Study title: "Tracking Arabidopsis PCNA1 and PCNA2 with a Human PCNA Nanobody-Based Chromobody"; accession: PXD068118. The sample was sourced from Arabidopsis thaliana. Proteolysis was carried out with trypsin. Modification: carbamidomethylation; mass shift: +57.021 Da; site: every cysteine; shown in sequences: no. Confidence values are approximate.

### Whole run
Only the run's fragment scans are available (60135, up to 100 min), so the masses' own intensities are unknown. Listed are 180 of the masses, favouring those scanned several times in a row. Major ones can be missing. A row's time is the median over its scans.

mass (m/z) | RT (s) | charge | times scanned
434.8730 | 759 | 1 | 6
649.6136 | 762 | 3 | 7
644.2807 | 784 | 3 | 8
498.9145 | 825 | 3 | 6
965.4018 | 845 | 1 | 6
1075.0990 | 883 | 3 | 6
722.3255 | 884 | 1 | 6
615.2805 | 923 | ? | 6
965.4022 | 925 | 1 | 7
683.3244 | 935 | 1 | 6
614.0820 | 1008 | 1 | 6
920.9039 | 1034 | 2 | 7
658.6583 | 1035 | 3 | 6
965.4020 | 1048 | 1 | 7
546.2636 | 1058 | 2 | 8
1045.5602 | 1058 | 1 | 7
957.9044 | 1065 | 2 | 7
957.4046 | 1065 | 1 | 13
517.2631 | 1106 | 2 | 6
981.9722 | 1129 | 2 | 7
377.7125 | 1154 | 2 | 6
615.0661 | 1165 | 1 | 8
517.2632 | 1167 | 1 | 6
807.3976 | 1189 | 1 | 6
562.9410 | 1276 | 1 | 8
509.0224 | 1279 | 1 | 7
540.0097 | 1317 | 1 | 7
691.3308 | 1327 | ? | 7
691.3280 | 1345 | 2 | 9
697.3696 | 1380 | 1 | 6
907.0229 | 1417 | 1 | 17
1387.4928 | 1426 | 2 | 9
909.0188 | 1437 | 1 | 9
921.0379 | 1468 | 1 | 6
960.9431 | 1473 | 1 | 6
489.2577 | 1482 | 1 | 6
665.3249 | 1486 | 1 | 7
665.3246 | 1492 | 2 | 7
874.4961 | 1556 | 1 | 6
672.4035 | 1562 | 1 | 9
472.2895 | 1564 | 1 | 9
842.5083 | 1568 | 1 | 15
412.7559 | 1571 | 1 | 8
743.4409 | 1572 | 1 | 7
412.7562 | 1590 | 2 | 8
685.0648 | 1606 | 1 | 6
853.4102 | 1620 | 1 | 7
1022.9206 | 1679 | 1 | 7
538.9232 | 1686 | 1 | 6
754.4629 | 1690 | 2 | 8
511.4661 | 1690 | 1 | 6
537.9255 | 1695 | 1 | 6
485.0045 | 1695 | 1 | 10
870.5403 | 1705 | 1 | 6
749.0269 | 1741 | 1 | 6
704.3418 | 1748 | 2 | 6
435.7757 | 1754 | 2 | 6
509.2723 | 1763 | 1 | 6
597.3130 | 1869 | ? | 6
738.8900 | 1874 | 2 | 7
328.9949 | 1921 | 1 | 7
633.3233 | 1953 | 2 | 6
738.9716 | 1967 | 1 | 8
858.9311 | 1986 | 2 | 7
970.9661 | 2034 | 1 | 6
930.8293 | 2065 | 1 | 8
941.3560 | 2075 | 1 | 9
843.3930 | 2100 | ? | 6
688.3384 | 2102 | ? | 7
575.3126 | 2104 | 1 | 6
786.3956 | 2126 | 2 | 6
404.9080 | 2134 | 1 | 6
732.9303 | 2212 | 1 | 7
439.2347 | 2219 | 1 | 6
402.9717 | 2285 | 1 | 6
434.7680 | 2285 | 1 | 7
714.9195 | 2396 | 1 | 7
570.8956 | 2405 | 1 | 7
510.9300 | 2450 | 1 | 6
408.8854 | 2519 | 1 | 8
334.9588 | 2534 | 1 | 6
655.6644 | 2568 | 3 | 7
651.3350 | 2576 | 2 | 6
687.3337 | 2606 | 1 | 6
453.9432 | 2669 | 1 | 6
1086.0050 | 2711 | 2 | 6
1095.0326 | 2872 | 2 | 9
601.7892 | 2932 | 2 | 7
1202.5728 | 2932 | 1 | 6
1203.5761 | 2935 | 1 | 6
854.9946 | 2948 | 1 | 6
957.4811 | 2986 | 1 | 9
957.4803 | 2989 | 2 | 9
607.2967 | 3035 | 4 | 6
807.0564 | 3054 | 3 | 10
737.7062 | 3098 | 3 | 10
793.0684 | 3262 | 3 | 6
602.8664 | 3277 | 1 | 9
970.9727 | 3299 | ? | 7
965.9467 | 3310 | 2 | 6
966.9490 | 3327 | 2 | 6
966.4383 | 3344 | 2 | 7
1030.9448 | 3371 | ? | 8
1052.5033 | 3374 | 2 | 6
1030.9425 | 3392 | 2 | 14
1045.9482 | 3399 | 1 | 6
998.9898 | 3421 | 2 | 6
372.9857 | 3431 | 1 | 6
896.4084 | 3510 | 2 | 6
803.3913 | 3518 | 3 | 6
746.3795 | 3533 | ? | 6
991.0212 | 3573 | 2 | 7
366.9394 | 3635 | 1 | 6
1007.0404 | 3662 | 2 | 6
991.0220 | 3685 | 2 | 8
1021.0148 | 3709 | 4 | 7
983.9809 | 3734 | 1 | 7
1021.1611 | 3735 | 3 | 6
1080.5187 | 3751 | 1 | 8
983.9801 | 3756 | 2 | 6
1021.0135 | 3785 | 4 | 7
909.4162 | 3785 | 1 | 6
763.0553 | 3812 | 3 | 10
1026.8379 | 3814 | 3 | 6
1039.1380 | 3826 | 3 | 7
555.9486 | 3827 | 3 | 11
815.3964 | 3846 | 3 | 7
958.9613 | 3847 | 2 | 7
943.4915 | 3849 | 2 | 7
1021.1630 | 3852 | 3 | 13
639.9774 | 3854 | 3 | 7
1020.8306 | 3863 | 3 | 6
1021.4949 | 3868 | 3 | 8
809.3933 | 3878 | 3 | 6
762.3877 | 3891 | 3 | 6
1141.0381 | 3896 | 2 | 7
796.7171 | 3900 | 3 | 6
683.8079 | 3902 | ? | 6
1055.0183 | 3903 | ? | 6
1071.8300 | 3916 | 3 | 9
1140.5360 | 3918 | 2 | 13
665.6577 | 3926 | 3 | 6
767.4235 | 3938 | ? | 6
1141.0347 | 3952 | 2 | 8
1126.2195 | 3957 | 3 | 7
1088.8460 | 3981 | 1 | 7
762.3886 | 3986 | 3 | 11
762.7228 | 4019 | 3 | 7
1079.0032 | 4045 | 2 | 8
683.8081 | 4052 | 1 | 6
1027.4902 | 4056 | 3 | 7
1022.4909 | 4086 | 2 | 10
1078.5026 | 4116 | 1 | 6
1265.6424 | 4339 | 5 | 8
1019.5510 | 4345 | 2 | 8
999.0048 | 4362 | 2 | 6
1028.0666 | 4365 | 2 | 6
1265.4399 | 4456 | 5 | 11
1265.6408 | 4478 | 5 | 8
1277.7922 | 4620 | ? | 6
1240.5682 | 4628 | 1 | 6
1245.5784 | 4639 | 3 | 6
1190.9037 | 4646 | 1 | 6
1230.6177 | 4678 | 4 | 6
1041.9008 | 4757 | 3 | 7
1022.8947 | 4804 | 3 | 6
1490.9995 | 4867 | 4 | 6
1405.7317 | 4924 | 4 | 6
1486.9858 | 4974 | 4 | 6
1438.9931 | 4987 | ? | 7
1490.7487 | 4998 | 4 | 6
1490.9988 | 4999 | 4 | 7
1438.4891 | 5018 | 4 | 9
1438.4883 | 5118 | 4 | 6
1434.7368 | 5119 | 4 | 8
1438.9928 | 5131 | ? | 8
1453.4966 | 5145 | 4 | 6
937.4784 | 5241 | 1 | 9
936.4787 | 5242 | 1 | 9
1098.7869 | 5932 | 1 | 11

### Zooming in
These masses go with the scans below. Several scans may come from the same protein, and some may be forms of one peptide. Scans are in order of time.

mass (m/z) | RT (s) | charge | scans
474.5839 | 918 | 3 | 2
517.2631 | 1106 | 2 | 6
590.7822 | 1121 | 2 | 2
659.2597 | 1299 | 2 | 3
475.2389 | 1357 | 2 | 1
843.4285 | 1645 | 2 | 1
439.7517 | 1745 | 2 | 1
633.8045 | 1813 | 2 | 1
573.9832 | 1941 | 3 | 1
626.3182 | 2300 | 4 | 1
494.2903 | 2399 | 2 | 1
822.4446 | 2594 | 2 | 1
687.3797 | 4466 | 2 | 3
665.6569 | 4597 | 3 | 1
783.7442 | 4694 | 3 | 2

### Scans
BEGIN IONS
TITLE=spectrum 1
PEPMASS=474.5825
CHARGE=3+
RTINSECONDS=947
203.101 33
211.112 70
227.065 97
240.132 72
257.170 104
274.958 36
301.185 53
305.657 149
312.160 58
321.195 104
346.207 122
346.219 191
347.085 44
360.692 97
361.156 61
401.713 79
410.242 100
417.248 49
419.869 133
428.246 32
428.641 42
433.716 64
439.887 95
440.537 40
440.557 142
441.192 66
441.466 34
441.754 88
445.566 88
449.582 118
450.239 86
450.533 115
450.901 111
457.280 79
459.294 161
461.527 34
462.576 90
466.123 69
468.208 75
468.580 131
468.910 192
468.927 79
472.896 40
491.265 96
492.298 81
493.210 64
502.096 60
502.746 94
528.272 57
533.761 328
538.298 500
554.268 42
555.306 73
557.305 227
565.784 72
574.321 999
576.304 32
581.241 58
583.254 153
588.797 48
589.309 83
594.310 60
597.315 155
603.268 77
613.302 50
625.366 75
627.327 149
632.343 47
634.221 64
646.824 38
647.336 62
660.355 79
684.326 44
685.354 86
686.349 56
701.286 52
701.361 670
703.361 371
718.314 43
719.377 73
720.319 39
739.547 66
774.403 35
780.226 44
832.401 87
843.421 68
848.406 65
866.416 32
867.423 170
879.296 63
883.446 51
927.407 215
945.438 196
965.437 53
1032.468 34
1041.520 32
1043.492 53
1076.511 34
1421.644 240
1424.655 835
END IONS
Interpretation: EVKAQYEDIAQK
ID confidence: 99%
Peaks accounted for: y(3) at 346.21; b(4)-H2O at 410.24; b(4) at 428.25; y(7)++ at 433.72; y(4) at 459.29; precursor-H2O+++ at 468.58; precursor-NH3+++ at 468.91; b(5)-H2O at 538.30; y(5) at 574.32; y(10)-NH3++ at 588.80; y(10)++ at 597.32; y(6)-H2O at 685.35; y(6)-NH3 at 686.35; b(6)-H2O at 701.36; y(6) at 703.36; b(6) at 719.38; b(7) at 848.41; y(7) at 866.42; b(8)-H2O at 945.44; b(9) at 1076.51

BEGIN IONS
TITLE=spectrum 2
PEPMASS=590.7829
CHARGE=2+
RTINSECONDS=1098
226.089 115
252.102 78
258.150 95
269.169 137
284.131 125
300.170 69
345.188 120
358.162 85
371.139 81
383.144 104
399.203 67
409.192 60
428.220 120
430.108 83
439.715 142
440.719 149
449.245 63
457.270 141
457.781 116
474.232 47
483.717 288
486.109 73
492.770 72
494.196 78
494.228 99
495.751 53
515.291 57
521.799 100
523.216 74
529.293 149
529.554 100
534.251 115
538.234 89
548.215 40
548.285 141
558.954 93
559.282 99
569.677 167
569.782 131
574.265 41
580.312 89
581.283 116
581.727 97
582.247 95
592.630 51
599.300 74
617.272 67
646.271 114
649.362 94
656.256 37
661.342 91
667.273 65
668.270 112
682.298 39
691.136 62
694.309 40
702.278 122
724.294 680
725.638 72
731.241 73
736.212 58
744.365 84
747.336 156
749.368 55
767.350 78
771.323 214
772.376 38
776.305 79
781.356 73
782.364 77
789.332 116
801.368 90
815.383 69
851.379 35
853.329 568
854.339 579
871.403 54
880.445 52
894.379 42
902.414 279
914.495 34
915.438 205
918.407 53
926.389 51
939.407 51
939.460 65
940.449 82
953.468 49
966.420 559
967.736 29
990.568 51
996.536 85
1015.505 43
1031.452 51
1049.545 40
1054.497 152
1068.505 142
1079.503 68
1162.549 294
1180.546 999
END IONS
Interpretation: TLLEGEESRM[Oxidation]
ID confidence: 99%
Peaks accounted for: y(3)-CH4SO at 345.19; y(3) at 409.19; b(4) at 457.27; y(4)-CH4SO at 474.23; y(8)++ at 483.72; y(4) at 538.23; y(5) at 667.27; y(6) at 724.29; b(7) at 772.38; y(7) at 853.33; y(7) M+1 at 854.34; y(8) at 966.42; b(9) at 1015.51; y(9) at 1079.50; precursor at 1180.55

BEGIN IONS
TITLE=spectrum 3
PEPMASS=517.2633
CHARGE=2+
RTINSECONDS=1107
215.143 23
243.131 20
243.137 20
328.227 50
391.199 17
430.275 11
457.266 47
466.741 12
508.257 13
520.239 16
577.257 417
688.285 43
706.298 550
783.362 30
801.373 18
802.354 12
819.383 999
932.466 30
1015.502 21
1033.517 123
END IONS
Against scan 2, this peptide measures about 147.04 Da lighter. Recurring here: scan 2's b(4). Shifted by that mass: that scan's y(4) to 391.20 (y(3) here), y(5) to 520.24 (y(4) here), y(6) to 577.26 (y(5) here), y(7) to 706.30 (y(6) here), y(8) to 819.38 (y(7) here).
Interpretation: TLLEGEESR
ID confidence: 99%
Peaks accounted for: b(2) at 215.14; int LE at 243.14; b(3) at 328.23; y(3) at 391.20; b(4) at 457.27; y(8)++ at 466.74; precursor-H2O++ at 508.26; y(4) at 520.24; y(5) at 577.26; y(6)-H2O at 688.29; y(6) at 706.30; y(7)-H2O at 801.37; y(7)-NH3 at 802.35; y(7) at 819.38; y(8) at 932.47; precursor at 1033.52

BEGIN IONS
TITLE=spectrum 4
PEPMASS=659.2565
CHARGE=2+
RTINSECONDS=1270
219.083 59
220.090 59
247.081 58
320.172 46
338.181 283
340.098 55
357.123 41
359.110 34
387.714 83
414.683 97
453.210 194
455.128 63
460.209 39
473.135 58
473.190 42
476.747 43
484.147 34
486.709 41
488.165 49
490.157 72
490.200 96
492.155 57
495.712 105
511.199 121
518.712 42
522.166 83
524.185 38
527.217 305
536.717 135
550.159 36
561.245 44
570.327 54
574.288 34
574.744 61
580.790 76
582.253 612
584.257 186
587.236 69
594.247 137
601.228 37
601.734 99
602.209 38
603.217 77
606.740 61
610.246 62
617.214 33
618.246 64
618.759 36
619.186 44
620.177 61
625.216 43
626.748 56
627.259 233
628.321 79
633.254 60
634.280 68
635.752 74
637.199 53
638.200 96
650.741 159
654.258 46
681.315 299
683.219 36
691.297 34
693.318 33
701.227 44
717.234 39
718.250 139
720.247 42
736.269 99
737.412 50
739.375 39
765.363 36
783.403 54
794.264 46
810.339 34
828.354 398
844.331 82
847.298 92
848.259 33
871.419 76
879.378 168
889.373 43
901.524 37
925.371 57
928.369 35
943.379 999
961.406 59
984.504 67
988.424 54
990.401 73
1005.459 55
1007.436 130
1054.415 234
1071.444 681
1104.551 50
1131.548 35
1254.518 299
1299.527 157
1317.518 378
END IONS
Interpretation: N[Deamidated]MQDM[Oxidation]VEDYR
ID confidence: 99%
Peaks accounted for: a(2) at 219.08; y(2)-H2O at 320.17; y(2) at 338.18; b(3)-H2O at 357.12; y(6)++ at 414.68; y(3) at 453.21; b(4)-NH3 at 473.14; b(4) at 490.16; int QDM[Oxidation]V at 490.20; int MQDM[Oxidation] at 522.17; y(8)-H2O++ at 527.22; y(4) at 582.25; y(9)++ at 601.73; b(5)-H2O at 619.19; b(5)-NH3 at 620.18; precursor-CH4SO++ at 627.26; b(5) at 637.20; precursor-NH3++ at 650.74; y(5) at 681.32; b(6)-H2O at 718.25; b(6) at 736.27; y(6)-H2O at 810.34; y(6) at 828.35; b(7)-H2O at 847.30; y(7)-CH4SO at 879.38; y(7)-H2O at 925.37; y(7) at 943.38; y(8)-CH4SO at 1007.44; y(8)-NH3 at 1054.42; y(8) at 1071.44

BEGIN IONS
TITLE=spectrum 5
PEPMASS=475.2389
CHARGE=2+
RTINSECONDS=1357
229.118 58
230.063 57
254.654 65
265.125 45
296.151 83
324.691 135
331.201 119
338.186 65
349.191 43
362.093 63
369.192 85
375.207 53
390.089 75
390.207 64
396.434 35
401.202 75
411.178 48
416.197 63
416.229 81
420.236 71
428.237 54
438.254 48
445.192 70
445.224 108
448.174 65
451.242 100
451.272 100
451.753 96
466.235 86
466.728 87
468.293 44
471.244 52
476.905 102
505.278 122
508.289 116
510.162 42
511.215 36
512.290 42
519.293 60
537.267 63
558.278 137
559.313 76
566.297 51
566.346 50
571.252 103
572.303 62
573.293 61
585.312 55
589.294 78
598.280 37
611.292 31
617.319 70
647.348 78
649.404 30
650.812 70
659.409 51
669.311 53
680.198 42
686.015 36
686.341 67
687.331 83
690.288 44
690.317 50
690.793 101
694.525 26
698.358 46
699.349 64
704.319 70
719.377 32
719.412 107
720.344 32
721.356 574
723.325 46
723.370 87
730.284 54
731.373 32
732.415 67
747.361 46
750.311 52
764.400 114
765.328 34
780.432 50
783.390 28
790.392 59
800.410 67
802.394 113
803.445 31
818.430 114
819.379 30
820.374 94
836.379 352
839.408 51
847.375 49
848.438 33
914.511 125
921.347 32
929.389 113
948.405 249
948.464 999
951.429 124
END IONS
Interpretation: LDSELKNM
ID confidence: 98%
Peaks accounted for: b(2) at 229.12; b(4) at 445.19; precursor-H2O++ at 466.24; precursor-NH3++ at 466.73; y(4) at 505.28; b(5) at 558.28; y(6)-NH3 at 704.32; y(6) at 721.36; b(7)-NH3 at 783.39; b(7) at 800.41; y(7) at 836.38

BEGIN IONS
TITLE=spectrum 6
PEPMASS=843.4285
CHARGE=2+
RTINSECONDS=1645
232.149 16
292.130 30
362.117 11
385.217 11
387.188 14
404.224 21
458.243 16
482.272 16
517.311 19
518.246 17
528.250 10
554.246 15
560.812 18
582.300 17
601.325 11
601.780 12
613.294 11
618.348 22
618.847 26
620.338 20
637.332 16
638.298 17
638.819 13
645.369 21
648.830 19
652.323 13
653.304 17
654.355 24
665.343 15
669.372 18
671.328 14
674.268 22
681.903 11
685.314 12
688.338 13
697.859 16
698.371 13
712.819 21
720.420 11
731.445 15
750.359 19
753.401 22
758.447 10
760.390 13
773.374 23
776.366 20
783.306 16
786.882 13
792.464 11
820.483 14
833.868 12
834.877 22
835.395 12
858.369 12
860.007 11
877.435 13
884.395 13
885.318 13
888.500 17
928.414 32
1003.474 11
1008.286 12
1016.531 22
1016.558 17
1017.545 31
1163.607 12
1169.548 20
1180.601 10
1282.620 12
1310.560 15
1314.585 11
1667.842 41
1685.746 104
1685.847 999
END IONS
Interpretation: YQSKYEELQITAGR
ID confidence: 85%
Peaks accounted for: b(2) at 292.13; y(4) at 404.22; y(5) at 517.31; y(6) at 645.37; b(5)-NH3 at 653.30; y(11)++ at 654.36; y(12)++ at 697.86; y(7) at 758.45; b(7) at 928.41; y(9) at 1016.53; b(9) at 1169.55; b(10) at 1282.62; precursor at 1685.85

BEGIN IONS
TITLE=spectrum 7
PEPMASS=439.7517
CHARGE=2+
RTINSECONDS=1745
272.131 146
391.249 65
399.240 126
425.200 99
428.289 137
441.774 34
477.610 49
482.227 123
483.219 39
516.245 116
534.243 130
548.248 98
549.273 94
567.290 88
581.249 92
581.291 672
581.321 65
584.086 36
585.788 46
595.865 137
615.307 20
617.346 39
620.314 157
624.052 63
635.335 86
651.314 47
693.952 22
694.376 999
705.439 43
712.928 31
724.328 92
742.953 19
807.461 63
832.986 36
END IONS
Interpretation: ALIVGDYK
ID confidence: 99%
Peaks accounted for: y(3) at 425.20; y(4) at 482.23; y(5) at 581.29; y(6) at 694.38; y(7) at 807.46

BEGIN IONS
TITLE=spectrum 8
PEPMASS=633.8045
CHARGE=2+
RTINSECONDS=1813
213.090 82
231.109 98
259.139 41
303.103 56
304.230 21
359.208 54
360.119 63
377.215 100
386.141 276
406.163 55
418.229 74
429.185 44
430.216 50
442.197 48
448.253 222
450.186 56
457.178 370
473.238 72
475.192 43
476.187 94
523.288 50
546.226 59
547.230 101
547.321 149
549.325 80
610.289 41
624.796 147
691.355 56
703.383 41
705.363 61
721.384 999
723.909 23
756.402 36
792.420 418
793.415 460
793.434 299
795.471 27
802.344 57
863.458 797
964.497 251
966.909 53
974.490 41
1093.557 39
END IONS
Interpretation: [Acetyl]-METAASSVATTR
ID confidence: 99%
Peaks accounted for: y(2)-NH3 at 259.14; b(2) at 303.10; y(3)-H2O at 359.21; y(3) at 377.22; b(3)-H2O at 386.14; y(4) at 448.25; b(4)-H2O at 457.18; b(4) at 475.19; b(5) at 546.23; y(5) at 547.32; precursor-H2O++ at 624.80; y(7)-H2O at 703.38; y(7) at 721.38; y(8) at 792.42; y(9) at 863.46; y(10) at 964.50; y(11) at 1093.56

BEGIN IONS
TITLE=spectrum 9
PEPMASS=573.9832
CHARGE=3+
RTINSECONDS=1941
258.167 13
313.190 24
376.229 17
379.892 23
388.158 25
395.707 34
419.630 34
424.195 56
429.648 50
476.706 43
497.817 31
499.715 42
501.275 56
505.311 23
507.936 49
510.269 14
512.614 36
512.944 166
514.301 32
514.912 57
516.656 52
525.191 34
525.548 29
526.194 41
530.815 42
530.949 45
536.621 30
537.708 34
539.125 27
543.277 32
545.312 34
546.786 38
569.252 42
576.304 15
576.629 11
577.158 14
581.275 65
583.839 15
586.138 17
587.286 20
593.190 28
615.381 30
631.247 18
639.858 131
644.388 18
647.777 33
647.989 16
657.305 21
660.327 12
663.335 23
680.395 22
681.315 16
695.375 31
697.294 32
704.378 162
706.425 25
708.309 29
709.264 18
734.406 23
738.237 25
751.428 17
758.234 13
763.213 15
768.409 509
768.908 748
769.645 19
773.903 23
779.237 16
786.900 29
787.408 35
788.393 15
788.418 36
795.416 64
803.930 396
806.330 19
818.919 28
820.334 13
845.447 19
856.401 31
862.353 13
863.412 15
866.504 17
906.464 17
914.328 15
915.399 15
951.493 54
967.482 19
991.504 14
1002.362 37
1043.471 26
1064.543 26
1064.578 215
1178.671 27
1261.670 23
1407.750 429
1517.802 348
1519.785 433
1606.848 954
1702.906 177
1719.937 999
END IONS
Interpretation: IAQETILYKDEQLR
ID confidence: 99%
Peaks accounted for: b(3) at 313.19; b(9)++ at 530.82; b(5) at 543.28; y(4) at 545.31; y(10)++ at 639.86; y(5) at 660.33; y(11)-H2O++ at 695.38; y(11)++ at 704.38; b(7)-H2O at 751.43; y(12)++ at 768.41; y(12)++ M+1 at 768.91; y(6) at 788.42; y(13)-NH3++ at 795.42; y(13)++ at 803.93; y(7) at 951.49; y(8) at 1064.58; y(10)-NH3 at 1261.67; y(11) at 1407.75; y(12)-H2O at 1517.80; y(13) at 1606.85; precursor at 1719.94

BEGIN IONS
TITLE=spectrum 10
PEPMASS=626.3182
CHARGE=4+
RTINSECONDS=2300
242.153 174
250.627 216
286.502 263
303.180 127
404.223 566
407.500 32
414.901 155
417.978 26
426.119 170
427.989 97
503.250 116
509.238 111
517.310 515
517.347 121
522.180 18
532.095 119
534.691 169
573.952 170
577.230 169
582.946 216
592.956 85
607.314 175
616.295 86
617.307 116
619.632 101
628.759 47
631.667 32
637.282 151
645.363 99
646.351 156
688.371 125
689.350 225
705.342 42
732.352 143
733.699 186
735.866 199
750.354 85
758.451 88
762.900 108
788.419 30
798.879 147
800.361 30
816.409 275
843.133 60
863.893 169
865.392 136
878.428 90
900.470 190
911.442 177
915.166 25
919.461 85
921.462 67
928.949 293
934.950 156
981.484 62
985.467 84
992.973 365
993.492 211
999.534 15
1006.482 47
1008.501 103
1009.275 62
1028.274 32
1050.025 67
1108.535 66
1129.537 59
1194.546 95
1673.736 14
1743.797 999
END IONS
Interpretation: SKAEAESLYQSKYEELQITAGR with an M+1 precursor
ID confidence: 75%
Runners-up: SKAEAESLYQSKYEELQ[Deamidated]ITAGR (confidence 5%); SKAEAESLYQ[Deamidated]SKYEELQITAGR (confidence 5%)
Peaks accounted for (best match): y(3) at 303.18; y(4) at 404.22; y(5) at 517.31; b(6) at 616.30; b(16)+++ at 619.63; y(6) at 645.36; y(12)-NH3++ at 689.35; b(19)+++ at 733.70; y(7) at 758.45; a(8) at 788.42; b(14)-H2O++ at 798.88; b(8) at 816.41; b(15)-NH3++ at 863.89; b(16)++ at 928.95; b(17)++ at 992.97; b(11) at 1194.55; b(15) at 1743.80

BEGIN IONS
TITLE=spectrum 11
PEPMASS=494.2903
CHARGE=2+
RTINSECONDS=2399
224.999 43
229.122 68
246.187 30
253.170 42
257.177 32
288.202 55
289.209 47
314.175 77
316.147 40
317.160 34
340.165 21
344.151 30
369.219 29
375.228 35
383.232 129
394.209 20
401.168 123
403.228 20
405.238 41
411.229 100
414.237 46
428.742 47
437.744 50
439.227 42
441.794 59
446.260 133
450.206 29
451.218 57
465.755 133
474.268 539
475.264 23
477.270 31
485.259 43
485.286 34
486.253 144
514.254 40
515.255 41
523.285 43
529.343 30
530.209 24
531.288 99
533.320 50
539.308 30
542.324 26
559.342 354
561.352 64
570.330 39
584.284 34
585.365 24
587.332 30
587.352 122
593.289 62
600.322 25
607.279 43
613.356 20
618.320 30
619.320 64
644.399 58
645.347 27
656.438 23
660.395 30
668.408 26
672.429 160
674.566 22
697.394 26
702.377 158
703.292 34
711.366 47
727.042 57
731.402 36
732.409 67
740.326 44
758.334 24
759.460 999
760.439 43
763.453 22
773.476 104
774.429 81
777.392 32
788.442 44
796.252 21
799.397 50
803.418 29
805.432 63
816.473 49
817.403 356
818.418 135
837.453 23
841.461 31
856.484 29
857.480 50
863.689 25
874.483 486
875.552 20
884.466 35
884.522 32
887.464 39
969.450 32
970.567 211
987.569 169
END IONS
Interpretation: LDSIIAEVK
ID confidence: 99%
Peaks accounted for: b(2) at 229.12; b(3) at 316.15; y(3) at 375.23; b(4)-H2O at 411.23; y(8)-H2O++ at 428.74; y(8)++ at 437.74; y(4) at 446.26; precursor-H2O++ at 485.29; b(5) at 542.32; y(5) at 559.34; b(6) at 613.36; y(6) at 672.43; y(7) at 759.46; b(8) at 841.46; y(8)-H2O at 856.48; y(8) at 874.48; precursor at 987.57

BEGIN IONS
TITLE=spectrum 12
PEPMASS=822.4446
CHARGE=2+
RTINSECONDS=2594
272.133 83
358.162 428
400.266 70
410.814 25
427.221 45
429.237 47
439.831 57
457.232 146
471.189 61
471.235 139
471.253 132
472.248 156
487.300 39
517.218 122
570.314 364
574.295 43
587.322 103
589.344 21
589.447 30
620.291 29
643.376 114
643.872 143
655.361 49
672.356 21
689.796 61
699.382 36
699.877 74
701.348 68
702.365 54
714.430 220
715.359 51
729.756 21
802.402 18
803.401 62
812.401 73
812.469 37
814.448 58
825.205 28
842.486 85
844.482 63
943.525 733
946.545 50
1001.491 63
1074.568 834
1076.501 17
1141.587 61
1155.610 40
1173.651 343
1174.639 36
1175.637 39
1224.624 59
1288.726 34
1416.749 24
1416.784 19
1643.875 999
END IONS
Interpretation: DIELVMTQAGVSKPR
ID confidence: 99%
Peaks accounted for: b(3) at 358.16; y(3) at 400.27; b(4) at 471.25; y(4) at 487.30; b(5) at 570.31; y(11)++ at 587.32; y(6) at 643.38; y(12)++ at 643.87; y(13)-H2O++ at 699.38; y(13)-NH3++ at 699.88; b(6) at 701.35; y(7) at 714.43; b(7) at 802.40; y(8) at 842.49; y(9) at 943.53; b(9) at 1001.49; y(10) at 1074.57; y(11)-H2O at 1155.61; y(11) at 1173.65; precursor at 1643.88

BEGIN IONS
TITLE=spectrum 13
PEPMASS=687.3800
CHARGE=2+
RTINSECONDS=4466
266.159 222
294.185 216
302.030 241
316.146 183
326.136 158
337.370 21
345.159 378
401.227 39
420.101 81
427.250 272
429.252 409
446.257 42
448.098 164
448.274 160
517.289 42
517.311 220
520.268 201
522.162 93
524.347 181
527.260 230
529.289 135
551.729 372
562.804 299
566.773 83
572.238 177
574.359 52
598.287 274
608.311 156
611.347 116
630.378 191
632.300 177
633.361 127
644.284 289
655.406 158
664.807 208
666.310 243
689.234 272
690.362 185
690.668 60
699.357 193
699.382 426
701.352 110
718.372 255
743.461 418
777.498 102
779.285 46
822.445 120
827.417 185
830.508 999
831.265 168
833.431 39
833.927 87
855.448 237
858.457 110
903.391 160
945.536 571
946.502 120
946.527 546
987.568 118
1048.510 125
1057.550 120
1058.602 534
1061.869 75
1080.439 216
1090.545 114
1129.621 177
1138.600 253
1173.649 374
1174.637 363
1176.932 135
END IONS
Interpretation: SLDLDSIIAEVKA
ID confidence: 99%
Peaks accounted for: b(3) at 316.15; int IIAE at 427.25; y(4) at 446.26; y(5) at 517.29; y(6) at 630.38; y(7) at 743.46; y(8) at 830.51; y(9) at 945.54; b(10) at 1057.55; y(10) at 1058.60; b(11)-H2O at 1138.60; y(11) at 1173.65

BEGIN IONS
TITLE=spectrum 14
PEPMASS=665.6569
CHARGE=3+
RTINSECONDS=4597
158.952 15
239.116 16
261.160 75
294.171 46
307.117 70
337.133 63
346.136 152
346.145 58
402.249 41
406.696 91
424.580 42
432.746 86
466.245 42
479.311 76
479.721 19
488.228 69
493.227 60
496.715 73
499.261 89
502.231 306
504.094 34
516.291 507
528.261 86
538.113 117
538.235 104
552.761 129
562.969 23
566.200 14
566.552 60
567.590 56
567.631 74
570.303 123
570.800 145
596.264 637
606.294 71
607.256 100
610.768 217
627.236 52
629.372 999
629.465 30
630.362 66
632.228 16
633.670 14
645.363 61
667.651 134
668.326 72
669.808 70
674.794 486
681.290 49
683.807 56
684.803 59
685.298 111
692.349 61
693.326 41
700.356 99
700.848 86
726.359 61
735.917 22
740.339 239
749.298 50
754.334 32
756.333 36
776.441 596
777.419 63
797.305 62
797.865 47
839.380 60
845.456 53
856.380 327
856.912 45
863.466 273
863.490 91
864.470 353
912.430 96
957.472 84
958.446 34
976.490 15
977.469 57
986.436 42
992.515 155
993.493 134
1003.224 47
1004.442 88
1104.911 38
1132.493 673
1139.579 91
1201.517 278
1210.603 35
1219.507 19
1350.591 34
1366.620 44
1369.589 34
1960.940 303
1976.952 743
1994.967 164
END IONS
Interpretation: THN[Deamidated]LEPYFESFINNLR
ID confidence: 85%
Peaks accounted for: b(2) at 239.12; int FI at 261.16; y(3) at 402.25; b(8)-H2O++ at 493.23; y(4)-NH3 at 499.26; b(8)++ at 502.23; y(4) at 516.29; y(9)++ at 570.30; y(9)++ M+1 at 570.80; b(5) at 596.26; y(5) at 629.37; b(11)-H2O++ at 674.79; b(11)++ at 683.81; b(6) at 693.33; y(11)++ at 700.36; b(12)++ at 740.34; y(6) at 776.44; y(7)-H2O at 845.46; b(7) at 856.38; y(7) at 863.47; b(8)-NH3 at 986.44; y(8) at 992.52; b(9) at 1132.49; y(9) at 1139.58; b(10)-H2O at 1201.52; b(10) at 1219.51; b(11) at 1366.62; precursor at 1994.97

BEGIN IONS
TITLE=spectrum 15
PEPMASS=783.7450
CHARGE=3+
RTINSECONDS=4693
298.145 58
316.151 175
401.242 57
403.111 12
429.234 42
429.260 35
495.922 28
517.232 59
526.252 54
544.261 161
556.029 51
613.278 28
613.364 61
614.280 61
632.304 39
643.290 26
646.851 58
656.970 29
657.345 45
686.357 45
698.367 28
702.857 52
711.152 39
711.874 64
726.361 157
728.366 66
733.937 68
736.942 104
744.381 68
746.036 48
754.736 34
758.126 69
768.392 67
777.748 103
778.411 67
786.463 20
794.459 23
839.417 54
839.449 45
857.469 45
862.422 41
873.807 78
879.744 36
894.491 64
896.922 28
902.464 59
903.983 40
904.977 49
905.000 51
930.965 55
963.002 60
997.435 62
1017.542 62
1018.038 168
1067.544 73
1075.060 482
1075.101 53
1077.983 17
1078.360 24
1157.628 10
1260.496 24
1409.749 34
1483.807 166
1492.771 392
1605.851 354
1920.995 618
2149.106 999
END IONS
Against scan 13, the neutral mass is about 975.47 Da heavier. The peaks in common include that scan's b(3). Shifted by that mass: that scan's y(5) to 1492.77 (y(13) here), y(6) to 1605.85 (y(14) here), y(9) to 1921.00 (y(17) here), y(11) to 2149.11 (y(19) here).
Interpretation: SLDLDSIIAEVKAQYEDIAQK
ID confidence: 90%
Peaks accounted for: b(3)-H2O at 298.15; b(3) at 316.15; a(4) at 401.24; b(4) at 429.23; b(5)-H2O at 526.25; b(5) at 544.26; b(6)-H2O at 613.28; y(11)++ at 646.85; y(12)-NH3++ at 702.86; b(7)-H2O at 726.36; b(7) at 744.38; y(20)+++ at 754.74; precursor-H2O+++ at 777.75; b(8)-H2O at 839.45; b(8) at 857.47; y(16)-H2O++ at 894.49; y(18)++ at 1017.54; y(19)++ at 1075.06; b(14) at 1483.81; y(13) at 1492.77; y(14) at 1605.85; y(17) at 1921.00; y(19) at 2149.11

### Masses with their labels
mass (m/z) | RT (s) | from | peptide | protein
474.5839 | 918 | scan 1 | EVKAQYEDIAQK | KRT1 of Homo sapiens (or a close relative), a contaminant
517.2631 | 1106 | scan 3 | TLLEGEESR | KRT1 of Homo sapiens (or a close relative), a contaminant
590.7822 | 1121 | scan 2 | TLLEGEESRM[Oxidation] | KRT1 of Homo sapiens (or a close relative), a contaminant
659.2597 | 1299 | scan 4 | N[Deamidated]MQDM[Oxidation]VEDYR | KRT1 of Homo sapiens (or a close relative), a contaminant
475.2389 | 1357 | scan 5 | LDSELKNM | KRT1 of Homo sapiens (or a close relative), a contaminant
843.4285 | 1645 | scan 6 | YQSKYEELQITAGR | KRT1 of Homo sapiens (or a close relative), a contaminant
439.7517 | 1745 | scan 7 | ALIVGDYK | SEC31B
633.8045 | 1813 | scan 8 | [Acetyl]-METAASSVATTR | DUF7725 domain-containing protein (A0A178UAS7)
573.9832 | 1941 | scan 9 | IAQETILYKDEQLR | DUF7725 domain-containing protein (A0A178UAS7)
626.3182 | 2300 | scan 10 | SKAEAESLYQSKYEELQITAGR with an M+1 precursor (modification uncertain) | KRT1 of Homo sapiens (or a close relative), a contaminant
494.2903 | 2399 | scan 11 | LDSIIAEVK | KRT1 of Homo sapiens (or a close relative), a contaminant
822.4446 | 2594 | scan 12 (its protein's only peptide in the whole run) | DIELVMTQAGVSKPR | At5g13850 (rests on one peptide)
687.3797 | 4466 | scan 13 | SLDLDSIIAEVKA | KRT1 of Homo sapiens (or a close relative), a contaminant
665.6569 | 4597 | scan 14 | THN[Deamidated]LEPYFESFINNLR | KRT1 of Homo sapiens (or a close relative), a contaminant
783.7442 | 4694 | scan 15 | SLDLDSIIAEVKAQYEDIAQK | KRT1 of Homo sapiens (or a close relative), a contaminant

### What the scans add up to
- Scans 1, 2, 3, 4, 5, 6, 10, 11, 13, 14 and 15: 11 peptides of Keratin, type II cytoskeletal 1 (KRT1, P04264, Homo sapiens), a common contaminant. These scans cover residues 224-239, 252-267, 344-386 and 484-493 of its 644 residues.
- Scans 8 and 9: 2 peptides of DUF7725 domain-containing protein (At5g53620, A0A178UAS7). These scans cover residues 1-12 and 218-231 of its 682 residues.